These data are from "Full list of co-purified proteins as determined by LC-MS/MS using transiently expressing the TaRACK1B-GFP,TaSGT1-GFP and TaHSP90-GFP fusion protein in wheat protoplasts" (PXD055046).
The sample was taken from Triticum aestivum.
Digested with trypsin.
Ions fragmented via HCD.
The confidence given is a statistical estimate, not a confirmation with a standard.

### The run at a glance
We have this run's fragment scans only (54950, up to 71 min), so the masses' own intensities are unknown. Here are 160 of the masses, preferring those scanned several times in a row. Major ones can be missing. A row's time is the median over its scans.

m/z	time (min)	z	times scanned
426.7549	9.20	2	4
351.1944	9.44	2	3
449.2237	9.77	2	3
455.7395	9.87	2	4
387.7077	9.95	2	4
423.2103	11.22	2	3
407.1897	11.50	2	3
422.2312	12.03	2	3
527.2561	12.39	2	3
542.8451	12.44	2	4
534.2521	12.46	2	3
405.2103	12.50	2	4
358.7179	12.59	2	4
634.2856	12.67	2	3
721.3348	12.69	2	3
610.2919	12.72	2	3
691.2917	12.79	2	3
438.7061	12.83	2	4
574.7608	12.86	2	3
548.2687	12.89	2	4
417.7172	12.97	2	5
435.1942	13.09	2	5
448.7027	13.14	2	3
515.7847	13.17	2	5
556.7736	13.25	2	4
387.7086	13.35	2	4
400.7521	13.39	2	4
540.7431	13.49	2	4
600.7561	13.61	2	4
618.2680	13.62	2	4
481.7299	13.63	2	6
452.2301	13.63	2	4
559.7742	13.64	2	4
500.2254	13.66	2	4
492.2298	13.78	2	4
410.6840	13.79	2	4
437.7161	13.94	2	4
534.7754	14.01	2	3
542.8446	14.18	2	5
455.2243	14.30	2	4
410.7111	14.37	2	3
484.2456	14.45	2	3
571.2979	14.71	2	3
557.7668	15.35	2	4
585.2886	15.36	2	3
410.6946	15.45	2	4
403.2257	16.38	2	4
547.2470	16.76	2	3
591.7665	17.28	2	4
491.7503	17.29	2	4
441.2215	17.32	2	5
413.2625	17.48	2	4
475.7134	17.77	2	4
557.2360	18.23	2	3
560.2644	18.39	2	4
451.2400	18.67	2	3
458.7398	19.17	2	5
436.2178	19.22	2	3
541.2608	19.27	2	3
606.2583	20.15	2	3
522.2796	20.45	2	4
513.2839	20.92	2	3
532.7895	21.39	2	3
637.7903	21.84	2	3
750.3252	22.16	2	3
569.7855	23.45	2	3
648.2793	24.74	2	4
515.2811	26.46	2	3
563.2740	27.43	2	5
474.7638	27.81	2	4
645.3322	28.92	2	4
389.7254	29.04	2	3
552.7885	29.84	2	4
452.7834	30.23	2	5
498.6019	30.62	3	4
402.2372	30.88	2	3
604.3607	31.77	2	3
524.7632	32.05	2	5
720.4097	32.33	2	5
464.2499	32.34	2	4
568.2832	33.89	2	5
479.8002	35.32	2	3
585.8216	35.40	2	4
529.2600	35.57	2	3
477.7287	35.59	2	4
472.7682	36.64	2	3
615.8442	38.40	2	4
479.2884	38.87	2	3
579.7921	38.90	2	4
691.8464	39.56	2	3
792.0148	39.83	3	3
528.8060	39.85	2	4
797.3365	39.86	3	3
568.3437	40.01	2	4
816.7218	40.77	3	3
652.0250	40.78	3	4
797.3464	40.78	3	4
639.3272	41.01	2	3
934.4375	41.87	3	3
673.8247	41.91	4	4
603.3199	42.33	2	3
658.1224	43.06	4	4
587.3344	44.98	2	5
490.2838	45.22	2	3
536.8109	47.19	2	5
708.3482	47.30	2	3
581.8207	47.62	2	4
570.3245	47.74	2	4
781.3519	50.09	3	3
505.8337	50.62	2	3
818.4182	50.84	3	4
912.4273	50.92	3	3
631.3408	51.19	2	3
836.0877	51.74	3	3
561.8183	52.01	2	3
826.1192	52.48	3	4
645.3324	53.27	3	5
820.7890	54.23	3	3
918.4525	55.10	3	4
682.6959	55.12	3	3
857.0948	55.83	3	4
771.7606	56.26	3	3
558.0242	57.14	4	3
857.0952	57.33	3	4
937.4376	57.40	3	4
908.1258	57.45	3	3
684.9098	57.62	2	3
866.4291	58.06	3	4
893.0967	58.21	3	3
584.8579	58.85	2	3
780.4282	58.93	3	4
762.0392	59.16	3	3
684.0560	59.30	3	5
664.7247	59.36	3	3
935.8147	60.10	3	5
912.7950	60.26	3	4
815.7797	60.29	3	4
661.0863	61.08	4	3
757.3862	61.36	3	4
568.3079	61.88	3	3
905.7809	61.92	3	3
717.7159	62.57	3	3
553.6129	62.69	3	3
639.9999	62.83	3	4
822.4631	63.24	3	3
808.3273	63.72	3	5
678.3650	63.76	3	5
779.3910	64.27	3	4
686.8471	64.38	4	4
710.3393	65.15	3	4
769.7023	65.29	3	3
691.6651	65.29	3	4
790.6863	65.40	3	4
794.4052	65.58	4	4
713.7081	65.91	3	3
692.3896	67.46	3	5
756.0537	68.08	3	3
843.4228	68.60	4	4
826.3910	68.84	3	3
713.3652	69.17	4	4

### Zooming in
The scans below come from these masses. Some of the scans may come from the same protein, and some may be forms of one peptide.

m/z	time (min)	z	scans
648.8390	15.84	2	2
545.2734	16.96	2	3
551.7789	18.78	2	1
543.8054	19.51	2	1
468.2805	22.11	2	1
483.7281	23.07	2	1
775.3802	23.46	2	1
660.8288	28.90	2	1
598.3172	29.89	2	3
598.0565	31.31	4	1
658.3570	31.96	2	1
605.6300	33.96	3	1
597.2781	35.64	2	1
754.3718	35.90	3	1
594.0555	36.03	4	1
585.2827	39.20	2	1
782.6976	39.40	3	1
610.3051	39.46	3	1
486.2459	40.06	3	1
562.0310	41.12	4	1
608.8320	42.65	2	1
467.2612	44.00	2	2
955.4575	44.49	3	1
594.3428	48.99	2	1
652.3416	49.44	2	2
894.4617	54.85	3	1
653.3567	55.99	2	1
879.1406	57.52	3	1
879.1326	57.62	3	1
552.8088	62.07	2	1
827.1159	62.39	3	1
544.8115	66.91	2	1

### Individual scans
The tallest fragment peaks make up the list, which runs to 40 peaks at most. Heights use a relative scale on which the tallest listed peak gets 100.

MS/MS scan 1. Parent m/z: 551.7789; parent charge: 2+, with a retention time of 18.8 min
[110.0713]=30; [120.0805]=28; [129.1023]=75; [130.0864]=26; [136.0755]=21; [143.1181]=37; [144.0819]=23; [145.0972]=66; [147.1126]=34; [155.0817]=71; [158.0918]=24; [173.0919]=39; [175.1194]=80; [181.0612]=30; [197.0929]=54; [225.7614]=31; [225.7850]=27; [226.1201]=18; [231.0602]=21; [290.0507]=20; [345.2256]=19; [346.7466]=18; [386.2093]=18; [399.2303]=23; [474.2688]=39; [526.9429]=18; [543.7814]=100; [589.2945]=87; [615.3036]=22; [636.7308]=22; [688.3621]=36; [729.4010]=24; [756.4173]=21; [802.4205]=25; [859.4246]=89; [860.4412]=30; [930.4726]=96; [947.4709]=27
Proposed sequence: ATAGNVDEAVR (high)
From: non-specific serine/threonine protein kinase (CAMPLR22A2D_LOCUS2688, A0A9R1ETJ5)
Marked peaks: {"175.1194": "y1 +R", "345.2256": "y3 +AV", "474.2688": "y4 +E", "589.2945": "y5 +D", "688.3621": "y6 +V", "802.4205": "y7 +N", "859.4246": "y8 +G", "930.4726": "y9 +A", "173.0919": "b2 +AT", "158.0918": "y1-NH3", "155.0817": "b2-H2O", "226.1201": "b3-H2O", "145.0972": "a2"}

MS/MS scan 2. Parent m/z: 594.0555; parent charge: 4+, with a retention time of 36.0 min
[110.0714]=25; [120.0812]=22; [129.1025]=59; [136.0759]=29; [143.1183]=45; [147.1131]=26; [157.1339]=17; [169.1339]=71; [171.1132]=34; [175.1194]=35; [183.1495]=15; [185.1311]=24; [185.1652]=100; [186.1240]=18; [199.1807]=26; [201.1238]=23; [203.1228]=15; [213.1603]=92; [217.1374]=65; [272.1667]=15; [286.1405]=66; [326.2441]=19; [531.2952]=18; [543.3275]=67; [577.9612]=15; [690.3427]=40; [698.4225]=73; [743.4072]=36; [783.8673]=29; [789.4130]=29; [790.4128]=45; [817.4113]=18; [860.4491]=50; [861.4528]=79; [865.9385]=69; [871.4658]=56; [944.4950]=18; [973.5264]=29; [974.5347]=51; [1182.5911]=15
Proposed sequence: IMGLDLPSGGHLTHGYYTAGGKK (low)
From: Serine hydroxymethyltransferase (LOC123054800, A0A1D5UPW5), if the peptide is right
Marked peaks: {"147.1131": "y1 +K", "944.4950": "y9", "1182.5911": "y11 +TH", "817.4113": "y16^2+", "865.9385": "y17^2+ +P", "129.1025": "y1-H2O", "543.3275": "y6-H2O", "272.1667": "y6-H2O^2+", "217.1374": "a2", "286.1405": "int GLD", "110.0714": "imm. H", "136.0759": "imm. Y"}

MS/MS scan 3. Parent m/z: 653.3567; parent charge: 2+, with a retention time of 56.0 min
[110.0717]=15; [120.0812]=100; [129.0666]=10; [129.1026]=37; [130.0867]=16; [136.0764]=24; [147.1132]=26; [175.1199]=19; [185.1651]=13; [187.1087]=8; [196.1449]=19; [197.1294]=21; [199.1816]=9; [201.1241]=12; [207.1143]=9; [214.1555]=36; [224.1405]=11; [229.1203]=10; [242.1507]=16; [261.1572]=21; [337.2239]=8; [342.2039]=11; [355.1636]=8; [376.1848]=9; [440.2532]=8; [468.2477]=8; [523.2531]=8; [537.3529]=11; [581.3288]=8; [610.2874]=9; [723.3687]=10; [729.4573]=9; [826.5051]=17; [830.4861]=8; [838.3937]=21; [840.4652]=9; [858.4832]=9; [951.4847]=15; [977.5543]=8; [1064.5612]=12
Proposed sequence: QILLDLSFDNK (high)
From: 30S ribosomal protein S13, chloroplastic (CFC21_060351, A0A3B6HYG9)
Marked peaks: {"147.1132": "y1 +K", "261.1572": "y2 +N", "376.1848": "y3 +D", "523.2531": "y4 +F", "610.2874": "y5 +S", "723.3687": "y6 +L", "838.3937": "y7 +D", "951.4847": "y8 +L", "1064.5612": "y9 +L", "242.1507": "b2 +QI", "129.1026": "y1-H2O", "130.0867": "y1-NH3", "224.1405": "b2-H2O", "337.2239": "b3-H2O", "214.1555": "a2", "201.1241": "int LS", "229.1203": "int LD", "342.2039": "int LLD", "120.0812": "imm. F"}
Likely co-fragmented peptide: GRPIIFSSFQPDAALLVK (3+), giving b5 537.3529, y7 729.4573, y8 826.5051, b8 858.4832

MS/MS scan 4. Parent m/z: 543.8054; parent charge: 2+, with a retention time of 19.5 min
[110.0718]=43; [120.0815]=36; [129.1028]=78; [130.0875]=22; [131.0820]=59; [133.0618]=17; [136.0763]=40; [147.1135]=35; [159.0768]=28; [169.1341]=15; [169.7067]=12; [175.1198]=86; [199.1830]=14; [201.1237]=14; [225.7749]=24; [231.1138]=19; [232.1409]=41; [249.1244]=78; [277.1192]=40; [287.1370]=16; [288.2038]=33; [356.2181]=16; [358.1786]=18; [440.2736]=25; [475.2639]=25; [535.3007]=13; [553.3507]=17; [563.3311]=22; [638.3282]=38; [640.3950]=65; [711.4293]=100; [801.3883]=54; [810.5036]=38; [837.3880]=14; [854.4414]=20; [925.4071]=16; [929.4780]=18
Proposed sequence: EFVASLHKR (high)
From: Uncharacterized protein (CFC21_109907, A0A9R1NDE2)
Marked peaks: {"175.1198": "y1 +R", "440.2736": "y3 +HK", "640.3950": "y5 +SL", "711.4293": "y6 +A", "356.2181": "y6^2+", "810.5036": "y7 +V", "277.1192": "b2 +EF", "358.1786": "b3-H2O", "249.1244": "a2", "535.3007": "precursor-NH3^2+", "131.0820": "int AS-CO", "159.0768": "int AS", "201.1237": "int SL", "110.0718": "imm. H", "120.0815": "imm. F"}

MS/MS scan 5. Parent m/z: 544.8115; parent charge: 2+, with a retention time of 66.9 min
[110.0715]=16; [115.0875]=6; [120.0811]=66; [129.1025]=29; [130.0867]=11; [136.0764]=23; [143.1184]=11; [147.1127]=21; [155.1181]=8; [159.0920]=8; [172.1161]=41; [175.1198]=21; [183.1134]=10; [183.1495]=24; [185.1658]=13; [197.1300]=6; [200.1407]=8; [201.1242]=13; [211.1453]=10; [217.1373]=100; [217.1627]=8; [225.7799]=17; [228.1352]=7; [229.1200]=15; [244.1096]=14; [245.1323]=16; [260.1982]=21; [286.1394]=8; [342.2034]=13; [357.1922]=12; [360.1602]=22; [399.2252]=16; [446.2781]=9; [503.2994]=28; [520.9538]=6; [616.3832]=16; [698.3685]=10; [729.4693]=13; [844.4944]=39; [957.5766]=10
Proposed sequence: MLDLIGWLK (high)
From: Acyl-CoA dehydrogenase family member 11 (CAMPLR22A2D_LOCUS961, A0A7H4LCM7)
Marked peaks: {"147.1127": "y1 +K", "260.1982": "y2 +L", "446.2781": "y3 +W", "503.2994": "y4 +G", "616.3832": "y5 +I", "729.4693": "y6 +L", "844.4944": "y7 +D", "957.5766": "y8 +L", "245.1323": "b2 +ML", "360.1602": "b3 +D", "129.1025": "y1-H2O", "130.0867": "y1-NH3", "217.1373": "a2", "201.1242": "int LD-CO", "229.1200": "int LD", "244.1096": "int GW", "342.2034": "int LDL", "357.1922": "int IGW", "399.2252": "int DLIG", "159.0920": "imm. W"}

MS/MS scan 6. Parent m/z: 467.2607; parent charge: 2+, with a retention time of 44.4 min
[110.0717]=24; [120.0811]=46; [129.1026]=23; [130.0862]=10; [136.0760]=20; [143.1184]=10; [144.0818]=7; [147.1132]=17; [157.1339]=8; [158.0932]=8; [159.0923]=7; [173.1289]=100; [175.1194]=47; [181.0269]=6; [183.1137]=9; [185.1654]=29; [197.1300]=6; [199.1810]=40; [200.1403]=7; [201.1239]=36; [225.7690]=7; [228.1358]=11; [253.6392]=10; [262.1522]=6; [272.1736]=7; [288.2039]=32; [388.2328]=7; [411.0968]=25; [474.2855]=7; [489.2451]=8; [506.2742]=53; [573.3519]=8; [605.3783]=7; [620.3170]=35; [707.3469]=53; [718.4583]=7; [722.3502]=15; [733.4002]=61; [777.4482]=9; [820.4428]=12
Proposed sequence: SILNPFSR (low); or SLLNPFSR (low)
Mass alone cannot separate the I and L versions.
From: Protein transport protein SEC23 (CFC21_077936, A0A9R1HVM4)
Marked peaks (first sequence): {"175.1194": "y1 +R", "262.1522": "y2 +S", "506.2742": "y4 +PF", "253.6392": "y4^2+", "620.3170": "y5 +N", "733.4002": "y6 +L", "201.1239": "b2 +SI", "158.0932": "y1-NH3", "489.2451": "y4-NH3", "183.1137": "b2-H2O", "173.1289": "a2", "200.1403": "int LN-CO", "228.1358": "int LN", "120.0811": "imm. F"}

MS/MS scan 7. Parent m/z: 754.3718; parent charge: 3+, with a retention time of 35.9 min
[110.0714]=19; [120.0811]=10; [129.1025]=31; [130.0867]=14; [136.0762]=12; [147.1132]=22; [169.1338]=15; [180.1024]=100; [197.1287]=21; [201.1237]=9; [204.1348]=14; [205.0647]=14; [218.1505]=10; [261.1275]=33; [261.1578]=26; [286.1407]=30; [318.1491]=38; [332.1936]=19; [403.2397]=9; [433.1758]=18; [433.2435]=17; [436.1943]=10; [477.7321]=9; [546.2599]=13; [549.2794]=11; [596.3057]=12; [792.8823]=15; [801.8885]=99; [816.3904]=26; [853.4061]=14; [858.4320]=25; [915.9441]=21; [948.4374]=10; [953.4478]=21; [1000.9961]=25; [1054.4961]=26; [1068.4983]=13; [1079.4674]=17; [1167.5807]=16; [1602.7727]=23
Proposed sequence: IM[Oxidation]GLDLPSGGHLTHGYYTAGGK (high)
From: Serine hydroxymethyltransferase (LOC123054800, A0A1D5UPW5)
Marked peaks: {"147.1132": "y1 +K", "204.1348": "y2 +G", "261.1578": "y3 +G", "332.1936": "y4 +A", "433.2435": "y5 +T", "596.3057": "y6 +Y", "816.3904": "y8 +GY", "953.4478": "y9 +H", "1054.4961": "y10 +T", "1167.5807": "y11 +L", "1602.7727": "y16", "801.8885": "y16^2+", "858.4320": "y17^2+ +L", "915.9441": "y18^2+ +D", "261.1275": "b2 +IM[Oxidation]", "318.1491": "b3 +G", "546.2599": "b5 +LD", "129.1025": "y1-H2O", "130.0867": "y1-NH3", "792.8823": "y16-H2O^2+", "197.1287": "b2-CH4SO", "205.0647": "int M[Oxidation]G", "286.1407": "int GLD", "433.1758": "int M[Oxidation]GLD", "436.1943": "int PSGGH", "549.2794": "int PSGGHL", "110.0714": "imm. H", "136.0762": "imm. Y"}

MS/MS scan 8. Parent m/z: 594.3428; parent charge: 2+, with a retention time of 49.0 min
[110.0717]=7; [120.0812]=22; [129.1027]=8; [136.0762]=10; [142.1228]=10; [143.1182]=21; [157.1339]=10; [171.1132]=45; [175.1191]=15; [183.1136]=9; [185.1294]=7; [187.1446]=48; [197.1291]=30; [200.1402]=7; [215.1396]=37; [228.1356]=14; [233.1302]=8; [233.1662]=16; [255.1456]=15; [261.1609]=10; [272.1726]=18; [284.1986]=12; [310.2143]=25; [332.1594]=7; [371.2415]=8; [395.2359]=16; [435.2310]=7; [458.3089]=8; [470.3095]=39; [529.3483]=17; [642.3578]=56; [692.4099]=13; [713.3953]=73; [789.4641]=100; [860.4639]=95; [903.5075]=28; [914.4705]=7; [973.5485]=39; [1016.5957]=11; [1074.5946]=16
Proposed sequence: ITIFAGDVVPR (high)
From: Uncharacterized protein (CFC21_109907, A0A9R1NDE2)
Marked peaks: {"175.1191": "y1 +R", "272.1726": "y2 +P", "371.2415": "y3 +V", "470.3095": "y4 +V", "642.3578": "y6 +GD", "713.3953": "y7 +A", "860.4639": "y8 +F", "973.5485": "y9 +I", "1074.5946": "y10 +T", "215.1396": "b2 +IT", "255.1456": "y2-NH3", "197.1291": "b2-H2O", "310.2143": "b3-H2O", "187.1446": "a2", "233.1662": "int IF-CO", "261.1609": "int IF", "120.0812": "imm. F"}

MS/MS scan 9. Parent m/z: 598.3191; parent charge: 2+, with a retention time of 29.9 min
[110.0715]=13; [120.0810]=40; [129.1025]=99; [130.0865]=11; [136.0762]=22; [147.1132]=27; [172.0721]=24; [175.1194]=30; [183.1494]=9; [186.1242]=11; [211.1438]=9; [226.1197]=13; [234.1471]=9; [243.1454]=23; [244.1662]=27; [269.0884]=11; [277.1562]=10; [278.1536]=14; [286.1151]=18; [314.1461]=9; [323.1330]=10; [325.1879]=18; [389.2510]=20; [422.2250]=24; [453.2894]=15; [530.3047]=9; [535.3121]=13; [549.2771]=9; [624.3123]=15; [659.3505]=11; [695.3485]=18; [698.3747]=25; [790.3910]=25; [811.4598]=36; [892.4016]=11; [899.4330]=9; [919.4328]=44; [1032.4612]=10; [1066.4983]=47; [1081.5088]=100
Proposed sequence: GNNVLYISTSK (high)
From: Sm domain-containing protein (LOC123189061, A0A1D6RLM2)
Marked peaks: {"147.1132": "y1 +K", "234.1471": "y2 +S", "422.2250": "y4 +ST", "535.3121": "y5 +I", "698.3747": "y6 +Y", "811.4598": "y7 +L", "172.0721": "b2 +GN", "286.1151": "b3 +N", "129.1025": "y1-H2O", "130.0865": "y1-NH3", "269.0884": "b3-NH3", "136.0762": "imm. Y"}

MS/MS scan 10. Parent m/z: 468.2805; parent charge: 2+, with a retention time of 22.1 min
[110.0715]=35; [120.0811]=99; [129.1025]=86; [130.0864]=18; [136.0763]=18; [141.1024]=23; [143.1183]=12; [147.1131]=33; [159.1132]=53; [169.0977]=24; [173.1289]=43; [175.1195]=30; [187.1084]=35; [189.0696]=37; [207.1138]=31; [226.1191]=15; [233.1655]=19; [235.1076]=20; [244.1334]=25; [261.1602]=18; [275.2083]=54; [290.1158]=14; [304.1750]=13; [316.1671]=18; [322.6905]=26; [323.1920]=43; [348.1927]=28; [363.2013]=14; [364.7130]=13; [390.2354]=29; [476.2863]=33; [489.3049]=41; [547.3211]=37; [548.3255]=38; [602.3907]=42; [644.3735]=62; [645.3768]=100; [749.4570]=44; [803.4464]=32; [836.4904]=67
Proposed sequence: VSFLVDKK (high)
From: sucrose-phosphate phosphatase (CFC21_069464, A0A9R1KQS1)
Marked peaks: {"147.1131": "y1 +K", "275.2083": "y2 +K", "390.2354": "y3 +D", "489.3049": "y4 +V", "602.3907": "y5 +L", "749.4570": "y6 +F", "836.4904": "y7 +S", "187.1084": "b2 +VS", "129.1025": "y1-H2O", "130.0864": "y1-NH3", "169.0977": "b2-H2O", "316.1671": "b3-H2O", "159.1132": "a2", "348.1927": "int SFL", "120.0811": "imm. F"}

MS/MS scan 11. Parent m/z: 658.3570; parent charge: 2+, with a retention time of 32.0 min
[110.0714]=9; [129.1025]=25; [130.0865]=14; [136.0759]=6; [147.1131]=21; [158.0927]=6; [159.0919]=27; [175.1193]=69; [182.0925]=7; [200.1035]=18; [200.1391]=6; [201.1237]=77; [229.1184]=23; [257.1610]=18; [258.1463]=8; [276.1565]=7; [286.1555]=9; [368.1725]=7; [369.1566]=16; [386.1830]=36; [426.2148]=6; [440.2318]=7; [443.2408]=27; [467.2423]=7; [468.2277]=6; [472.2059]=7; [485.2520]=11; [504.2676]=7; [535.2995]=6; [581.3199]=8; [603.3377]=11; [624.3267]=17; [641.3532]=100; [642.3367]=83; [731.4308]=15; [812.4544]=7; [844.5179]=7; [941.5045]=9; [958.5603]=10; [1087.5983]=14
Proposed sequence: DIENLKVEVEK (high)
From: Serine hydroxymethyltransferase (LOC123054800, A0A1D5UPW5)
Marked peaks: {"147.1131": "y1 +K", "276.1565": "y2 +E", "504.2676": "y4 +EV", "603.3377": "y5 +V", "731.4308": "y6 +K", "844.5179": "y7 +L", "958.5603": "y8 +N", "1087.5983": "y9 +E", "229.1184": "b2 +DI", "472.2059": "b4 +EN", "812.4544": "b7 +LKV", "941.5045": "b8 +E", "129.1025": "y1-H2O", "130.0865": "y1-NH3", "258.1463": "y2-H2O", "535.2995": "y9-H2O^2+", "201.1237": "a2"}

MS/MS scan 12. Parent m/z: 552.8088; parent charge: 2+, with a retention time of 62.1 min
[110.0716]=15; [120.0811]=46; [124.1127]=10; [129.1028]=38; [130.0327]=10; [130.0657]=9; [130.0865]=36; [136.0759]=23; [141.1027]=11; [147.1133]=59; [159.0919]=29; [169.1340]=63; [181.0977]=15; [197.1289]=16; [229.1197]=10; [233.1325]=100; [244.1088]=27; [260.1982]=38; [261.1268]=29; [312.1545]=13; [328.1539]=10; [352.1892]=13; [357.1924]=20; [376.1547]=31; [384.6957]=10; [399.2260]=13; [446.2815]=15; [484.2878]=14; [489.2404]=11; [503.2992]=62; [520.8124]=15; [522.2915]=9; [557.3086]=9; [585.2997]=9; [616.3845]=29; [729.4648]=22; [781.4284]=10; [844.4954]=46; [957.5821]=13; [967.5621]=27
Against scan 5, the neutral mass is about 15.99 Da heavier. Shared peaks include scan 5's y1, y2, y3, y4, y5, y6, y7 and y8. Shifted by that mass: scan 5's b2 to 261.1268, b3 to 376.1547.
Proposed sequence: M[Oxidation]LDLIGWLK (high)
From: Acyl-CoA dehydrogenase family member 11 (CAMPLR22A2D_LOCUS961, A0A7H4LCM7)
Marked peaks: {"147.1133": "y1 +K", "260.1982": "y2 +L", "446.2815": "y3 +W", "503.2992": "y4 +G", "616.3845": "y5 +I", "729.4648": "y6 +L", "844.4954": "y7 +D", "957.5821": "y8 +L", "261.1268": "b2 +M[Oxidation]L", "376.1547": "b3 +D", "489.2404": "b4 +L", "129.1028": "y1-H2O", "130.0865": "y1-NH3", "197.1289": "b2-CH4SO", "312.1545": "b3-CH4SO", "781.4284": "b7-CH4SO", "233.1325": "a2", "520.8124": "precursor-CH4SO^2+", "229.1197": "int LD", "244.1088": "int GW", "357.1924": "int IGW", "399.2260": "int DLIG", "159.0919": "imm. W"}

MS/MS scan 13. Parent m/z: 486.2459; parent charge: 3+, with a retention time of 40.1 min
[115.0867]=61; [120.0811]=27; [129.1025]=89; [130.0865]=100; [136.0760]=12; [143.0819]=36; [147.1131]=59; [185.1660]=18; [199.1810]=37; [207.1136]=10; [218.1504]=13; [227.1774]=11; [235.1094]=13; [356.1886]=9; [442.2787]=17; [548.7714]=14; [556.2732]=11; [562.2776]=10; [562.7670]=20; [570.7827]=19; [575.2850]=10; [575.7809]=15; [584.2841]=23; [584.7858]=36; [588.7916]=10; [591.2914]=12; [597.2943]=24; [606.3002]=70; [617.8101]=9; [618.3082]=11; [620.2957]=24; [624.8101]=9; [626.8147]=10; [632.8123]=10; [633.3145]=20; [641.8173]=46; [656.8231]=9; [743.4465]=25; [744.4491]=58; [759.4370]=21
Proposed sequence: GLGAGGNPEIGMNAAK (fairly high)
From: Uncharacterized protein (CFC21_012496, A0A9R1IX04)
Marked peaks: {"147.1131": "y1 +K", "218.1504": "y2 +A", "591.2914": "y6", "356.1886": "b5", "129.1025": "y1-H2O", "130.0865": "y1-NH3", "570.7827": "y12-H2O^2+", "606.3002": "b8-H2O"}

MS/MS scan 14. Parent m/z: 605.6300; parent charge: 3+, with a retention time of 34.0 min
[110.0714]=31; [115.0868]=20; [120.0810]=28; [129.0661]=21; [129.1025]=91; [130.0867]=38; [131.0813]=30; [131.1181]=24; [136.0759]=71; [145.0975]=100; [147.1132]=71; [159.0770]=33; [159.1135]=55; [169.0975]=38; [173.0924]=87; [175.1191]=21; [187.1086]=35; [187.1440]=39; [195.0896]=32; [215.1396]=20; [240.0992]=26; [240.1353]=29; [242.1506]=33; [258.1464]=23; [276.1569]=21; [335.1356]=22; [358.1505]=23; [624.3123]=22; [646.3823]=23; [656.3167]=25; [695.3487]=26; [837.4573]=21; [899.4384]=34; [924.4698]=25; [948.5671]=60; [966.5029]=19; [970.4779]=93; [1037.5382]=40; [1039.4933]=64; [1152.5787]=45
Proposed sequence: VSAANGYIDYDKLEEK (high)
From: Serine hydroxymethyltransferase (LOC123054800, A0A1D5UPW5)
Marked peaks: {"147.1132": "y1 +K", "276.1569": "y2 +E", "646.3823": "y5 +KLE", "924.4698": "y7 +YD", "1039.4933": "y8 +D", "1152.5787": "y9 +I", "187.1086": "b2 +VS", "258.1464": "b3 +A", "129.1025": "y1-H2O", "130.0867": "y1-NH3", "169.0975": "b2-H2O", "240.1353": "b3-H2O", "159.1135": "a2", "335.1356": "int NGY", "136.0759": "imm. Y"}

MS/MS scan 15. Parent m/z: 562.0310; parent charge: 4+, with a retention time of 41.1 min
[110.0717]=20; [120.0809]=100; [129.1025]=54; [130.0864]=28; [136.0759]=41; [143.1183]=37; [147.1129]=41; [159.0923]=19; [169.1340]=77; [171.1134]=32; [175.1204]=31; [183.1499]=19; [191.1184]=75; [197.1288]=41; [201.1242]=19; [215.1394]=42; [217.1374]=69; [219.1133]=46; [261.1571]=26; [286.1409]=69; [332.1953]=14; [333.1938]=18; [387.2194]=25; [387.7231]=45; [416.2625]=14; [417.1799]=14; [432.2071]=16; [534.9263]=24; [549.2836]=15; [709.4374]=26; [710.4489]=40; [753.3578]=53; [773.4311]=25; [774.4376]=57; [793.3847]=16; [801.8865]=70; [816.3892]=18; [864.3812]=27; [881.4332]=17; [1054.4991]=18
Relative to scan 7, this peptide measures about 16.00 Da lighter. Shared peaks include scan 7's y1, y3, y4, y8, y10 and y16^2+.
Proposed sequence: IMGLDLPSGGHLTHGYYTAGGK (fairly high)
From: Serine hydroxymethyltransferase (LOC123054800, A0A1D5UPW5)
Marked peaks: {"147.1129": "y1 +K", "261.1571": "y3 +GG", "332.1953": "y4 +A", "816.3892": "y8", "1054.4991": "y10 +TH", "753.3578": "y15^2+", "801.8865": "y16^2+ +P", "534.9263": "y16^3+", "129.1025": "y1-H2O", "130.0864": "y1-NH3", "793.3847": "y16-NH3^2+", "217.1374": "a2", "286.1409": "int GLD", "417.1799": "int MGLD", "110.0717": "imm. H", "136.0759": "imm. Y"}

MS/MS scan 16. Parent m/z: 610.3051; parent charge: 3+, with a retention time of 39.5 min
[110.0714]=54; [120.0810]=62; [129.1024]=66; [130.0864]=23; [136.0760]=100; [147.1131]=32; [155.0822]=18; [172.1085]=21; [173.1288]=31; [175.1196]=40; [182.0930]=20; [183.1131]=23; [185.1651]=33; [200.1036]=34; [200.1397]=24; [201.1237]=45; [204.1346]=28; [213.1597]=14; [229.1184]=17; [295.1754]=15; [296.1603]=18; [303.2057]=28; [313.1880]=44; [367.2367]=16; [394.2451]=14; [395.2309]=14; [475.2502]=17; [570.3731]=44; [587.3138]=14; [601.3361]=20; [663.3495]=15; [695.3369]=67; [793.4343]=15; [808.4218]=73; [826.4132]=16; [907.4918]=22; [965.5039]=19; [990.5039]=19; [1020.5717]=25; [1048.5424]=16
Proposed sequence: QVSYGTEVTAFVEDRK (low)
From: DUF538 domain-containing protein (CFC21_036504, A0A9R1JNX3), if the peptide is right
Marked peaks: {"147.1131": "y1 +K", "793.4343": "y6", "965.5039": "y8 +TA", "129.1024": "y1-H2O", "130.0864": "y1-NH3", "200.1397": "a2", "120.0810": "imm. F", "136.0760": "imm. Y"}

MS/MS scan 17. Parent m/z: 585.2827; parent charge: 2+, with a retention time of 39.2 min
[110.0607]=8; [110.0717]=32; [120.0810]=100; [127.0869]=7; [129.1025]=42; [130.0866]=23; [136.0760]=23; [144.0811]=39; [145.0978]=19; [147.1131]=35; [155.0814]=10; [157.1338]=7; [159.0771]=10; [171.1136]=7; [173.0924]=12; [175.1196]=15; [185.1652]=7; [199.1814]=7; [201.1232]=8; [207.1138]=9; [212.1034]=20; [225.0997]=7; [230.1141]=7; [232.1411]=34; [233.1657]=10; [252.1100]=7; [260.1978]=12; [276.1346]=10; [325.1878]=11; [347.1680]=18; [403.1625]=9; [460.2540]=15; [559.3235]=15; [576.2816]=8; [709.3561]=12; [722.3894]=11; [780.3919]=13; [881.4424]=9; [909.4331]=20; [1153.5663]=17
Proposed sequence: QGDFYVIN[Deamidated]GR (high)
From: Acyl-CoA dehydrogenase family member 11 (CAMPLR22A2D_LOCUS961, A0A7H4LCM7)
Marked peaks: {"175.1196": "y1 +R", "232.1411": "y2 +G", "347.1680": "y3 +N[Deamidated]", "460.2540": "y4 +I", "559.3235": "y5 +V", "722.3894": "y6 +Y", "576.2816": "precursor-H2O^2+", "120.0810": "imm. F", "136.0760": "imm. Y"}

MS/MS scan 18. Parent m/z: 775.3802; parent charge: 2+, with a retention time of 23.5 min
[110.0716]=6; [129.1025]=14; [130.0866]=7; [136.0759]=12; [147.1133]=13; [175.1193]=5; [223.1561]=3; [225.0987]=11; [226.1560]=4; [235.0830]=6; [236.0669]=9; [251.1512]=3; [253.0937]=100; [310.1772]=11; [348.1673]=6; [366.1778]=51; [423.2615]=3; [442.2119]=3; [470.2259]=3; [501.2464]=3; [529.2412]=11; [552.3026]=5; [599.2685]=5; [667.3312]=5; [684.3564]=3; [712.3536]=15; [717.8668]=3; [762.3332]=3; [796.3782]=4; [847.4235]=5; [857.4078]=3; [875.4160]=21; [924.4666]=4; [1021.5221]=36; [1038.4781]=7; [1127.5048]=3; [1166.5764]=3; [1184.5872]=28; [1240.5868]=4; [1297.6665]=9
Proposed sequence: DHIYPKEDELYK (high)
From: Acyl-CoA dehydrogenase family member 11 (CAMPLR22A2D_LOCUS961, A0A7H4LCM7)
Marked peaks: {"147.1133": "y1 +K", "310.1772": "y2 +Y", "423.2615": "y3 +L", "552.3026": "y4 +E", "667.3312": "y5 +D", "796.3782": "y6 +E", "924.4666": "y7 +K", "1021.5221": "y8 +P", "1184.5872": "y9 +Y", "1297.6665": "y10 +I", "717.8668": "y11^2+ +H", "253.0937": "b2 +DH", "366.1778": "b3 +I", "529.2412": "b4 +Y", "1127.5048": "b9", "1240.5868": "b10 +L", "129.1025": "y1-H2O", "130.0866": "y1-NH3", "1166.5764": "y9-H2O", "235.0830": "b2-H2O", "348.1673": "b3-H2O", "225.0987": "a2", "501.2464": "a4", "223.1561": "int HI-CO", "226.1560": "int PK", "251.1512": "int HI", "470.2259": "int PKED", "599.2685": "int PKEDE", "712.3536": "int PKEDEL", "110.0716": "imm. H", "136.0759": "imm. Y"}

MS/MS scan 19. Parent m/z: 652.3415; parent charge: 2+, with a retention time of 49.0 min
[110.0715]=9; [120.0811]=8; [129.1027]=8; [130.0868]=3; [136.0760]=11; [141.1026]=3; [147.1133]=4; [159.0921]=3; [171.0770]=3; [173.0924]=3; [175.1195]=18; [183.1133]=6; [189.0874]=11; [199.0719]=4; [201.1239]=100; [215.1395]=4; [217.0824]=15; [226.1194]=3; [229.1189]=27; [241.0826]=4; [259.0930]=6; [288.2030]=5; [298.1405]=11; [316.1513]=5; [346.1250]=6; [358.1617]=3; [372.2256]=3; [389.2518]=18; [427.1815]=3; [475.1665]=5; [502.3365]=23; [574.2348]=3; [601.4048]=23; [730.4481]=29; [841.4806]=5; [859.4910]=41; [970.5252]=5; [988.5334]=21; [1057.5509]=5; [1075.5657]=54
Proposed sequence: DLSEEEVITLR (high)
From: 30S ribosomal protein S13, chloroplastic (CFC21_060351, A0A3B6HYG9)
Marked peaks: {"175.1195": "y1 +R", "288.2030": "y2 +L", "389.2518": "y3 +T", "502.3365": "y4 +I", "601.4048": "y5 +V", "730.4481": "y6 +E", "859.4910": "y7 +E", "988.5334": "y8 +E", "1075.5657": "y9 +S", "229.1189": "b2 +DL", "316.1513": "b3 +S", "574.2348": "b5 +EE", "372.2256": "y3-NH3", "841.4806": "y7-H2O", "970.5252": "y8-H2O", "1057.5509": "y9-H2O", "298.1405": "b3-H2O", "427.1815": "b4-H2O", "201.1239": "a2", "189.0874": "int SE-CO", "199.0719": "int SE-H2O", "215.1395": "int IT", "217.0824": "int SE", "241.0826": "int EE-H2O", "259.0930": "int EE", "346.1250": "int SEE", "358.1617": "int EEV", "475.1665": "int SEEE"}

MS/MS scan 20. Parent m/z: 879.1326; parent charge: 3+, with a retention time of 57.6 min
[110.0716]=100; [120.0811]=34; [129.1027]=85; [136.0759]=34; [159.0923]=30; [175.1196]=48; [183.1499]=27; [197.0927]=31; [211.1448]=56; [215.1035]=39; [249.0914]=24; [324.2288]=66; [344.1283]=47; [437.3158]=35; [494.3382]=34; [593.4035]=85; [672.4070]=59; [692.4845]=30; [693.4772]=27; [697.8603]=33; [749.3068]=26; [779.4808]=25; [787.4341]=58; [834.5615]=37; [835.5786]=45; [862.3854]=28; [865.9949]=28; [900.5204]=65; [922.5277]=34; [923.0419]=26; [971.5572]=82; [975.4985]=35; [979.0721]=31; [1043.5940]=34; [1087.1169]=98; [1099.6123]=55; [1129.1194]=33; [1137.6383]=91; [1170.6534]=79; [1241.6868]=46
Proposed sequence: [Acetyl]-ATM[Oxidation]TSELLRPVHAAQALDEAALLR (high)
From: a variant or close relative of Acyl-CoA dehydrogenase family member 11 (CAMPLR22A2D_LOCUS961, A0A7H4LCM7)
Marked peaks: {"175.1196": "y1 +R", "672.4070": "y6", "787.4341": "y7 +D", "900.5204": "y8 +L", "971.5572": "y9 +A", "1099.6123": "y10 +Q", "1170.6534": "y11 +A", "1241.6868": "y12 +A", "865.9949": "y16^2+", "922.5277": "y17^2+ +L", "979.0721": "y18^2+ +L", "1043.5940": "y19^2+ +E", "1087.1169": "y20^2+ +S", "1137.6383": "y21^2+ +T", "215.1035": "b2 +[Acetyl]-AT", "697.8603": "b12^2+", "1129.1194": "y21-NH3^2+", "197.0927": "b2-H2O", "344.1283": "b3-H2O", "249.0914": "int TM[Oxidation]", "110.0716": "imm. H"}

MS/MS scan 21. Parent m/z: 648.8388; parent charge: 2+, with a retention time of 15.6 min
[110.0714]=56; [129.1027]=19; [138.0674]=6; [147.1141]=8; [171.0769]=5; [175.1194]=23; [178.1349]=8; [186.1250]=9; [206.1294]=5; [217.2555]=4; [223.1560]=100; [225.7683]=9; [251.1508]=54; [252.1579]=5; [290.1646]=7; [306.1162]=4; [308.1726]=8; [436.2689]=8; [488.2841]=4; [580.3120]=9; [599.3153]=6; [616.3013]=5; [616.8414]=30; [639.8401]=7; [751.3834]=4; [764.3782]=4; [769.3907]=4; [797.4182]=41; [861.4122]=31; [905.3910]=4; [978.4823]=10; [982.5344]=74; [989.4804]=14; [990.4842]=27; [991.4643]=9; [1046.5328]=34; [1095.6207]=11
Proposed sequence: HIGKPM[Oxidation]EEIAR (high)
From: ATP-dependent Clp protease proteolytic subunit (CFC21_047027, A0A9R1FW15)
Marked peaks: {"175.1194": "y1 +R", "488.2841": "y4 +EIA", "861.4122": "y7 +PM[Oxidation]E", "1046.5328": "y9 +GK", "580.3120": "y10^2+ +I", "251.1508": "b2 +HI", "308.1726": "b3 +G", "436.2689": "b4 +K", "599.3153": "y5-H2O", "797.4182": "y7-CH4SO", "982.5344": "y9-CH4SO", "1095.6207": "y10-CH4SO", "290.1646": "b3-H2O", "223.1560": "a2", "616.8414": "precursor-CH4SO^2+", "639.8401": "precursor-H2O^2+", "186.1250": "int GK", "110.0714": "imm. H"}

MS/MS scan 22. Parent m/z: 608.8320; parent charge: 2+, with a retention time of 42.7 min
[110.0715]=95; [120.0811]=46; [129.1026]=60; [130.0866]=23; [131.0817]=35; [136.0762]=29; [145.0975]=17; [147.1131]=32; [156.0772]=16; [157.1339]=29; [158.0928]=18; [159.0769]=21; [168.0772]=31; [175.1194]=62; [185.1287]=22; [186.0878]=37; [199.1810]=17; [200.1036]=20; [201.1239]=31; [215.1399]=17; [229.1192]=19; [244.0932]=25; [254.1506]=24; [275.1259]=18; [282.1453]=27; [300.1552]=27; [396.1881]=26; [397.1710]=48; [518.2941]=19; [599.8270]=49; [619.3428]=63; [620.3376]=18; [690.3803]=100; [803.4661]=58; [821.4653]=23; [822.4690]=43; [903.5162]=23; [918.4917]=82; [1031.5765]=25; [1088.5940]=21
Proposed sequence: QGLDLATTLER (high)
From: non-specific serine/threonine protein kinase (CAMPLR22A2D_LOCUS2688, A0A9R1ETJ5)
Marked peaks: {"175.1194": "y1 +R", "518.2941": "y4 +TLE", "619.3428": "y5 +T", "690.3803": "y6 +A", "803.4661": "y7 +L", "918.4917": "y8 +D", "1031.5765": "y9 +L", "1088.5940": "y10 +G", "186.0878": "b2 +QG", "168.0772": "b2-H2O", "282.1453": "b3-NH3", "396.1881": "b4-H2O", "397.1710": "b4-NH3", "158.0928": "a2", "599.8270": "precursor-H2O^2+", "157.1339": "int LA-CO", "185.1287": "int LA", "201.1239": "int LD-CO", "215.1399": "int TL", "229.1192": "int LD", "300.1552": "int DLA"}

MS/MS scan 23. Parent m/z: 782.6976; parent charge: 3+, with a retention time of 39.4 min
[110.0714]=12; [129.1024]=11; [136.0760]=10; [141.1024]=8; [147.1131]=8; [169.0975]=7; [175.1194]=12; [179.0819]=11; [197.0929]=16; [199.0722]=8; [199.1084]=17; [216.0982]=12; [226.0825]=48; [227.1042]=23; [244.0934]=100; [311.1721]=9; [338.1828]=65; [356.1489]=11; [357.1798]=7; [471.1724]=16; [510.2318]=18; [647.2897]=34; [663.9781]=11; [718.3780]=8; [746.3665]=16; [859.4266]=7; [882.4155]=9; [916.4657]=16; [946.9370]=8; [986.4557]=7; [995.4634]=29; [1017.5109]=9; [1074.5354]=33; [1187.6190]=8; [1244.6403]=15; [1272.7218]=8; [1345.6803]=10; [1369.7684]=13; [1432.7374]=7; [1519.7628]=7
Proposed sequence: ENIPEEDSSTGLGTGLVHGDYR (high)
From: Acyl-CoA dehydrogenase family member 11 (CAMPLR22A2D_LOCUS961, A0A7H4LCM7)
Marked peaks: {"175.1194": "y1 +R", "338.1828": "y2 +Y", "510.2318": "y4 +GD", "647.2897": "y5 +H", "746.3665": "y6 +V", "916.4657": "y8 +GL", "1017.5109": "y9 +T", "1074.5354": "y10 +G", "1187.6190": "y11 +L", "1244.6403": "y12 +G", "1345.6803": "y13 +T", "1519.7628": "y15 +SS", "882.4155": "y17^2+ +ED", "946.9370": "y18^2+ +E", "995.4634": "y19^2+ +P", "663.9781": "y19^3+", "244.0934": "b2 +EN", "357.1798": "b3 +I", "986.4557": "y19-H2O^2+", "226.0825": "b2-H2O", "216.0982": "a2", "199.1084": "int PE-CO", "227.1042": "int PE", "356.1489": "int PEE", "471.1724": "int PEED", "110.0714": "imm. H", "136.0760": "imm. Y"}

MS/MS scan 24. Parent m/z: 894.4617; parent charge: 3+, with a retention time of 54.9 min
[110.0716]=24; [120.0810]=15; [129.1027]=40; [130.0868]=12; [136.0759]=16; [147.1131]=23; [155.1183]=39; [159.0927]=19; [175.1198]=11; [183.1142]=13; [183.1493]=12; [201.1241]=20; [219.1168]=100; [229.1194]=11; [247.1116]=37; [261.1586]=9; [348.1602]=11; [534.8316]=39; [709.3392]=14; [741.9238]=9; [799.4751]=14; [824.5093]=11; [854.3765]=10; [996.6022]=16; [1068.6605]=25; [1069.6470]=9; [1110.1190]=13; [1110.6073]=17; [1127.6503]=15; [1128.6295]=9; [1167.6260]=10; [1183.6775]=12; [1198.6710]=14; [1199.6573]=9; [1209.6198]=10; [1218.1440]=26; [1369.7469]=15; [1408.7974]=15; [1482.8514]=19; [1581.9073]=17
Proposed sequence: M[Oxidation]VTDGTDNHLVLWDLRPLGLTGNK (fairly high)
From: Serine hydroxymethyltransferase (LOC123054800, A0A1D5UPW5)
Marked peaks: {"147.1131": "y1 +K", "261.1586": "y2 +N", "799.4751": "y8", "1068.6605": "y10 +LR", "534.8316": "y10^2+", "1183.6775": "y11 +D", "1369.7469": "y12 +W", "1482.8514": "y13 +L", "741.9238": "y13^2+", "1581.9073": "y14 +V", "1110.1190": "y20^2+", "1167.6260": "y21^2+ +D", "1218.1440": "y22^2+ +T", "247.1116": "b2 +M[Oxidation]V", "348.1602": "b3 +T", "129.1027": "y1-H2O", "130.0868": "y1-NH3", "1209.6198": "y22-NH3^2+", "183.1142": "b2-CH4SO", "219.1168": "a2", "201.1241": "int VT", "229.1194": "int DL", "110.0716": "imm. H", "159.0927": "imm. W"}

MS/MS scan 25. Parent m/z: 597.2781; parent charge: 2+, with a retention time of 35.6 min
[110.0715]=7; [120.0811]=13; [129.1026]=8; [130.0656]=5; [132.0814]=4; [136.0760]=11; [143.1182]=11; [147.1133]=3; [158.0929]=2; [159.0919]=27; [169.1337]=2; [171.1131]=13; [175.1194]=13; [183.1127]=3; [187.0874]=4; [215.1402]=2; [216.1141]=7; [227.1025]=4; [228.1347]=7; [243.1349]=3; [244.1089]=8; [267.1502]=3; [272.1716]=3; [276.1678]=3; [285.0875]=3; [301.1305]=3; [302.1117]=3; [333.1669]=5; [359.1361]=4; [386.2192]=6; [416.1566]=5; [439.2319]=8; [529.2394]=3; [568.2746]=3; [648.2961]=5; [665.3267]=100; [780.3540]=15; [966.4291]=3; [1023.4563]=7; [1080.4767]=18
Proposed sequence: LGGWDPEYTR (fairly high)
From: CS domain-containing protein (LOC123050585, A0A3B5XZH3)
Marked peaks: {"175.1194": "y1 +R", "276.1678": "y2 +T", "439.2319": "y3 +Y", "568.2746": "y4 +E", "665.3267": "y5 +P", "333.1669": "y5^2+", "780.3540": "y6 +D", "966.4291": "y7 +W", "1023.4563": "y8 +G", "1080.4767": "y9 +G", "171.1131": "b2 +LG", "228.1347": "b3 +G", "529.2394": "b5 +WD", "158.0929": "y1-NH3", "648.2961": "y5-NH3", "143.1182": "a2", "216.1141": "int GW-CO", "227.1025": "int PE", "244.1089": "int GW", "301.1305": "int GGW", "302.1117": "int WD", "359.1361": "int GWD", "416.1566": "int GGWD", "136.0760": "imm. Y", "159.0919": "imm. W"}

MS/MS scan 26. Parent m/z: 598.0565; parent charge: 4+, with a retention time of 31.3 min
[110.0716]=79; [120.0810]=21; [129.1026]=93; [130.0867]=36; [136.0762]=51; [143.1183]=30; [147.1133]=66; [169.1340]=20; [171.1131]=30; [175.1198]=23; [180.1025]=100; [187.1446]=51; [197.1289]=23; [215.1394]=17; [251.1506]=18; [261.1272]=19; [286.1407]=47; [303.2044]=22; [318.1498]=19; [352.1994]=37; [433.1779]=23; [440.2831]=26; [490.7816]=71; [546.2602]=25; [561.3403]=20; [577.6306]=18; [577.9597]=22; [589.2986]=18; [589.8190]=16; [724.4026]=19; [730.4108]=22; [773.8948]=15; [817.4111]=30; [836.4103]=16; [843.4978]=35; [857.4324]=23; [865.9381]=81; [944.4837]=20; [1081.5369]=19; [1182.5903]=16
Relative to scan 7, this peptide measures about 128.10 Da heavier. Recurring here: that scan's b2, b3, b5 and y1. Shifted by that mass: scan 7's y5 to 561.3403 (y6 here), y6 to 724.4026 (y7 here), y8 to 944.4837 (y9 here), y9 to 1081.5369 (y10 here), y10 to 1182.5903 (y11 here).
Proposed sequence: IM[Oxidation]GLDLPSGGHLTHGYYTAGGKK (high)
From: Serine hydroxymethyltransferase (LOC123054800, A0A1D5UPW5)
Marked peaks: {"147.1133": "y1 +K", "561.3403": "y6", "724.4026": "y7 +Y", "944.4837": "y9 +GY", "1081.5369": "y10 +H", "1182.5903": "y11 +T", "773.8948": "y15^2+", "817.4111": "y16^2+ +S", "865.9381": "y17^2+ +P", "577.6306": "y17^3+", "261.1272": "b2 +IM[Oxidation]", "318.1498": "b3 +G", "546.2602": "b5 +LD", "129.1026": "y1-H2O", "130.0867": "y1-NH3", "857.4324": "y17-NH3^2+", "197.1289": "b2-CH4SO", "143.1183": "int GL-CO", "171.1131": "int GL", "187.1446": "int LT-CO", "215.1394": "int LT", "251.1506": "int HL", "286.1407": "int GLD", "352.1994": "int HLT", "433.1779": "int M[Oxidation]GLD", "110.0716": "imm. H", "136.0762": "imm. Y", "577.9597": "y17^3+ M+1"}

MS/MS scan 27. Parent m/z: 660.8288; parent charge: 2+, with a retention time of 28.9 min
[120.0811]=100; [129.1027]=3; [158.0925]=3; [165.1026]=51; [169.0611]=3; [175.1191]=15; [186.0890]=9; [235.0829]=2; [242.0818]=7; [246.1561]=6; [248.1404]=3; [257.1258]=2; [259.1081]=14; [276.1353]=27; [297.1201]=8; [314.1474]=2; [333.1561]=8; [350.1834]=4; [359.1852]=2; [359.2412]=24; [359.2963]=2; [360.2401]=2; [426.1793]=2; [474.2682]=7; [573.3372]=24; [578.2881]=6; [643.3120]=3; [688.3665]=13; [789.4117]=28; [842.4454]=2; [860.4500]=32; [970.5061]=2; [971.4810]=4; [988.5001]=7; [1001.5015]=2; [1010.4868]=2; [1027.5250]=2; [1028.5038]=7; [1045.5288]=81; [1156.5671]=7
Proposed sequence: FQGQATDVDIAR (high)
From: ATP-dependent Clp protease proteolytic subunit (CFC21_047027, A0A9R1FW15)
Marked peaks: {"175.1191": "y1 +R", "246.1561": "y2 +A", "359.2412": "y3 +I", "474.2682": "y4 +D", "573.3372": "y5 +V", "688.3665": "y6 +D", "789.4117": "y7 +T", "860.4500": "y8 +A", "988.5001": "y9 +Q", "1045.5288": "y10 +G", "276.1353": "b2 +FQ", "333.1561": "b3 +G", "158.0925": "y1-NH3", "842.4454": "y8-H2O", "970.5061": "y9-H2O", "971.4810": "y9-NH3", "1027.5250": "y10-H2O", "1028.5038": "y10-NH3", "1156.5671": "y11-NH3", "578.2881": "y11-H2O^2+", "259.1081": "b2-NH3", "248.1404": "a2", "186.0890": "int QG", "257.1258": "int GQA", "314.1474": "int QGQ", "120.0811": "imm. F"}

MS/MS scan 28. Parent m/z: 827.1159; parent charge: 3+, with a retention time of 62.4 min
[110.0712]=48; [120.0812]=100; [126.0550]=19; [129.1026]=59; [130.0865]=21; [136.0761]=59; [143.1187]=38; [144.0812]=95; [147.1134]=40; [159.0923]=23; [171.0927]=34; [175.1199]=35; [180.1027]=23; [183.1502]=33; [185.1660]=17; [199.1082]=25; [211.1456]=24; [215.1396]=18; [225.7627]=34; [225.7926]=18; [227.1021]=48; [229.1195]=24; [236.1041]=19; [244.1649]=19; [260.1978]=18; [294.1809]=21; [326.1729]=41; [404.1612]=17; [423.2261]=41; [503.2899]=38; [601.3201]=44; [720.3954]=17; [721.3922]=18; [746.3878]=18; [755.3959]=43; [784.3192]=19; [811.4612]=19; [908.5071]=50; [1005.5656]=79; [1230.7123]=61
Proposed sequence: LVEEGNIPPVPEVTPPPIPEDLK (fairly high)
From: ATP citrate synthase (LOC123069747, A0A3B6FPH1)
Marked peaks: {"147.1134": "y1 +K", "260.1978": "y2 +L", "601.3201": "y5 +PED", "811.4612": "y7 +PI", "908.5071": "y8 +P", "1005.5656": "y9 +P", "503.2899": "y9^2+", "755.3959": "b7", "129.1026": "y1-H2O", "130.0865": "y1-NH3", "185.1660": "a2", "294.1809": "int PPV", "326.1729": "int VPE", "423.2261": "int PVPE"}

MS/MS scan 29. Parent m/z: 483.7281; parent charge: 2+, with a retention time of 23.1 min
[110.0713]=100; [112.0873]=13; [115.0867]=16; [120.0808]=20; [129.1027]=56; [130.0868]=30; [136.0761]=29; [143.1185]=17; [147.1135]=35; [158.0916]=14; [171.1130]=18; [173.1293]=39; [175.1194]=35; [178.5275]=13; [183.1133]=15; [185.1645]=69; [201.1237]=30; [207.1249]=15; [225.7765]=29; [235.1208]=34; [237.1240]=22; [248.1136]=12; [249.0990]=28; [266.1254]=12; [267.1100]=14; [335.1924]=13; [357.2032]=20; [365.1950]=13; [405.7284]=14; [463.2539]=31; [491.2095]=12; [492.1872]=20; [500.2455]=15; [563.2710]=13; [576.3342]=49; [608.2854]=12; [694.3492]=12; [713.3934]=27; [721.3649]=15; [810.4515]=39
Proposed sequence: unassigned

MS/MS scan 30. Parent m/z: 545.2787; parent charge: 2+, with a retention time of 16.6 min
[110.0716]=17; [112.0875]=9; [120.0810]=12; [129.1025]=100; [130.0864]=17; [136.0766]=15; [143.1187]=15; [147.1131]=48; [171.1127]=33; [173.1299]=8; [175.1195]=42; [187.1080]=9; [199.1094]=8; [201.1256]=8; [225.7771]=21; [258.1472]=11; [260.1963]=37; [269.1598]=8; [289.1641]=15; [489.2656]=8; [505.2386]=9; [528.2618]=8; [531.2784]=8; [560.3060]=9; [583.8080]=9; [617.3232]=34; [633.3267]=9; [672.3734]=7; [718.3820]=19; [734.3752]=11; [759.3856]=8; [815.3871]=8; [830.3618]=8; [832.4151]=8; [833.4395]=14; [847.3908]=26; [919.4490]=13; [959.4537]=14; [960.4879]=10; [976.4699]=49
Proposed sequence: IGSNTGANDIK (high)
From: non-specific serine/threonine protein kinase (CAMPLR22A2D_LOCUS2688, A0A9R1ETJ5)
Marked peaks: {"147.1131": "y1 +K", "260.1963": "y2 +I", "489.2656": "y4 +ND", "560.3060": "y5 +A", "617.3232": "y6 +G", "718.3820": "y7 +T", "832.4151": "y8 +N", "919.4490": "y9 +S", "976.4699": "y10 +G", "171.1127": "b2 +IG", "258.1472": "b3 +S", "830.3618": "b9", "129.1025": "y1-H2O", "130.0864": "y1-NH3", "815.3871": "y8-NH3", "959.4537": "y10-NH3", "143.1187": "a2"}

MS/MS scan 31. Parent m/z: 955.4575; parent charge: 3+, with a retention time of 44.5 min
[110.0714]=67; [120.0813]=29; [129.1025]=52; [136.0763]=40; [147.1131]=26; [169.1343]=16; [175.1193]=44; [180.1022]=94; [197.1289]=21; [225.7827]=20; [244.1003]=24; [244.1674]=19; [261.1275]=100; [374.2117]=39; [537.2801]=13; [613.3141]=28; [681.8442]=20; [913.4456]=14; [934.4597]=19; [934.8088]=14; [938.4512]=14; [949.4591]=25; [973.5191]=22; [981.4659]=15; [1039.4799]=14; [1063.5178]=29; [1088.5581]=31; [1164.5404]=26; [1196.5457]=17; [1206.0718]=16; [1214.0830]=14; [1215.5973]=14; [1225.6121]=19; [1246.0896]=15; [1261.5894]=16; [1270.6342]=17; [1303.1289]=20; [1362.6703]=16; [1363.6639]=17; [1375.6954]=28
Proposed sequence: LM[Oxidation]IVSDLDHTM[Oxidation]VDHHDEENLSLLR (fairly high)
From: sucrose-phosphate phosphatase (CFC21_069464, A0A9R1KQS1)
Marked peaks: {"175.1193": "y1 +R", "1088.5581": "y9", "1225.6121": "y10 +H", "613.3141": "y10^2+", "1362.6703": "y11 +H", "681.8442": "y11^2+", "981.4659": "y16^2+", "1196.5457": "y20^2+", "1246.0896": "y21^2+ +V", "261.1275": "b2 +LM[Oxidation]", "374.2117": "b3 +I", "1214.0830": "y21-CH4SO^2+", "197.1289": "b2-CH4SO", "949.4591": "precursor-H2O^3+", "110.0714": "imm. H", "1363.6639": "y11 M+1"}

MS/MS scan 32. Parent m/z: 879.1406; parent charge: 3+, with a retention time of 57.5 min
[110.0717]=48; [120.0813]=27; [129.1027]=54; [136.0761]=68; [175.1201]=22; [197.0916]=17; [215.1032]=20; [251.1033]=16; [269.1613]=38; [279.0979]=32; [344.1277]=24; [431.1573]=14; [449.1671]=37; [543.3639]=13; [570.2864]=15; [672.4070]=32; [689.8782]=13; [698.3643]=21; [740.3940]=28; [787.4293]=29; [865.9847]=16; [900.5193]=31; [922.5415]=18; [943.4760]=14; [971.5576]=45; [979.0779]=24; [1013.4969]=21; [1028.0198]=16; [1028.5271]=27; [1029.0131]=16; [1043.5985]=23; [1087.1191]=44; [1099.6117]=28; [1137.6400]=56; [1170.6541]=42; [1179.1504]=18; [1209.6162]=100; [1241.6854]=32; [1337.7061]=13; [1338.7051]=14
Same precursor as scan 20 and at about the same time. Recurring here: that scan's y11, y12, y16^2+, y17^2+, y18^2+, y19^2+, y20^2+ and y21^2+.
Proposed sequence: [Acetyl]-ATM[Oxidation]TSELLRPVHAAQALDEAALLR (fairly high)
From: a variant or close relative of Acyl-CoA dehydrogenase family member 11 (CAMPLR22A2D_LOCUS961, A0A7H4LCM7)
Marked peaks: {"175.1201": "y1 +R", "543.3639": "y5", "672.4070": "y6 +E", "787.4293": "y7 +D", "900.5193": "y8 +L", "971.5576": "y9 +A", "1099.6117": "y10 +Q", "1170.6541": "y11 +A", "1241.6854": "y12 +A", "689.8782": "y13^2+ +H", "865.9847": "y16^2+ +RPV", "922.5415": "y17^2+ +L", "979.0779": "y18^2+ +L", "1043.5985": "y19^2+ +E", "1087.1191": "y20^2+ +S", "1137.6400": "y21^2+ +T", "215.1032": "b2 +[Acetyl]-AT", "197.0916": "b2-H2O", "344.1277": "b3-H2O", "110.0717": "imm. H"}

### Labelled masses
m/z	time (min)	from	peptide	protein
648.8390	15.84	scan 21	HIGKPM[Oxidation]EEIAR	ATP-dependent Clp protease proteolytic subunit (A0A9R1FW15)
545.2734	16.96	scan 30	IGSNTGANDIK	non-specific serine/threonine protein kinase (A0A9R1ETJ5)
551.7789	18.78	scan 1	ATAGNVDEAVR	non-specific serine/threonine protein kinase (A0A9R1ETJ5)
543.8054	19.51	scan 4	EFVASLHKR	Uncharacterized protein (A0A9R1NDE2)
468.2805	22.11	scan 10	VSFLVDKK	sucrose-phosphate phosphatase (A0A9R1KQS1)
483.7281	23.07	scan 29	unlabelled	-
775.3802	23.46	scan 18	DHIYPKEDELYK	Acyl-CoA dehydrogenase family member 11 (A0A7H4LCM7)
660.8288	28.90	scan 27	FQGQATDVDIAR	ATP-dependent Clp protease proteolytic subunit (A0A9R1FW15)
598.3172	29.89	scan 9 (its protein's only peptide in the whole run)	GNNVLYISTSK	Sm domain-containing protein (A0A1D6RLM2) (rests on one peptide)
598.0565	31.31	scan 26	IM[Oxidation]GLDLPSGGHLTHGYYTAGGKK	Serine hydroxymethyltransferase (A0A1D5UPW5)
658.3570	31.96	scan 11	DIENLKVEVEK	Serine hydroxymethyltransferase (A0A1D5UPW5)
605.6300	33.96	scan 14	VSAANGYIDYDKLEEK	Serine hydroxymethyltransferase (A0A1D5UPW5)
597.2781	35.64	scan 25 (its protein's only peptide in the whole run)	LGGWDPEYTR	CS domain-containing protein (A0A3B5XZH3) (rests on one peptide)
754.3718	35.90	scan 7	IM[Oxidation]GLDLPSGGHLTHGYYTAGGK	Serine hydroxymethyltransferase (A0A1D5UPW5)
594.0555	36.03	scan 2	IMGLDLPSGGHLTHGYYTAGGKK (uncertain)	Serine hydroxymethyltransferase (A0A1D5UPW5), if the peptide is right
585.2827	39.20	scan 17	QGDFYVIN[Deamidated]GR	Acyl-CoA dehydrogenase family member 11 (A0A7H4LCM7)
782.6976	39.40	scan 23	ENIPEEDSSTGLGTGLVHGDYR	Acyl-CoA dehydrogenase family member 11 (A0A7H4LCM7)
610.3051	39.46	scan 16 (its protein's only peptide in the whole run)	QVSYGTEVTAFVEDRK (uncertain)	DUF538 domain-containing protein (A0A9R1JNX3), if the peptide is right (rests on one peptide)
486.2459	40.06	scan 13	GLGAGGNPEIGMNAAK	Uncharacterized protein (A0A9R1IX04)
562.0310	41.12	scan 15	IMGLDLPSGGHLTHGYYTAGGK	Serine hydroxymethyltransferase (A0A1D5UPW5)
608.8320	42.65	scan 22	QGLDLATTLER	non-specific serine/threonine protein kinase (A0A9R1ETJ5)
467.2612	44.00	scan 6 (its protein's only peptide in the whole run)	SILNPFSR (I or L uncertain)	Protein transport protein SEC23 (A0A9R1HVM4) (rests on one peptide)
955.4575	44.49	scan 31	LM[Oxidation]IVSDLDHTM[Oxidation]VDHHDEENLSLLR	sucrose-phosphate phosphatase (A0A9R1KQS1)
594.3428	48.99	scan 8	ITIFAGDVVPR	Uncharacterized protein (A0A9R1NDE2)
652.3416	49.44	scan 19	DLSEEEVITLR	30S ribosomal protein S13, chloroplastic (A0A3B6HYG9)
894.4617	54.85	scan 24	M[Oxidation]VTDGTDNHLVLWDLRPLGLTGNK	Serine hydroxymethyltransferase (A0A1D5UPW5)
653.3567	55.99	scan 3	QILLDLSFDNK	30S ribosomal protein S13, chloroplastic (A0A3B6HYG9)
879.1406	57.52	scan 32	[Acetyl]-ATM[Oxidation]TSELLRPVHAAQALDEAALLR	a variant or close relative of Acyl-CoA dehydrogenase family member 11 (A0A7H4LCM7)
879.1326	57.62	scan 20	[Acetyl]-ATM[Oxidation]TSELLRPVHAAQALDEAALLR	a variant or close relative of Acyl-CoA dehydrogenase family member 11 (A0A7H4LCM7)
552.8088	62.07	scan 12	M[Oxidation]LDLIGWLK	Acyl-CoA dehydrogenase family member 11 (A0A7H4LCM7)
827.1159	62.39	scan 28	LVEEGNIPPVPEVTPPPIPEDLK	ATP citrate synthase (A0A3B6FPH1)
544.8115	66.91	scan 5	MLDLIGWLK	Acyl-CoA dehydrogenase family member 11 (A0A7H4LCM7)

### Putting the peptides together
- Scans 1, 22 and 30: 3 peptides of non-specific serine/threonine protein kinase (CAMPLR22A2D_LOCUS2688, A0A9R1ETJ5). These scans cover residues 365-375, 506-516 and 838-848 of its 894 residues.
- Scans 3 and 19: 2 peptides of 30S ribosomal protein S13, chloroplastic (CFC21_060351, A0A3B6HYG9). These scans cover residues 77-87 and 91-101 of its 171 residues.
- Scans 4 and 8: 2 peptides of Uncharacterized protein (CFC21_109907, A0A9R1NDE2). These scans cover residues 153-161 and 222-232 of its 320 residues.
- Scans 5, 12, 17, 18, 20, 23 and 32: 5 peptides of Acyl-CoA dehydrogenase family member 11 (CAMPLR22A2D_LOCUS961, A0A7H4LCM7) or of its close relatives.
- Scans 7, 11, 14, 15, 24 and 26: 5 peptides of Serine hydroxymethyltransferase (LOC123054800, A0A1D5UPW5). These scans cover residues 124-146, 161-176, 336-359 and 442-452 of its 471 residues. Scan 2 may belong here too.
- Scans 10 and 31: 2 peptides of sucrose-phosphate phosphatase (CFC21_069464, A0A9R1KQS1). These scans cover residues 98-121 and 218-225 of its 510 residues.
- Scans 21 and 27: 2 peptides of ATP-dependent Clp protease proteolytic subunit (CFC21_047027, A0A9R1FW15). These scans cover residues 204-215 and 232-242 of its 313 residues.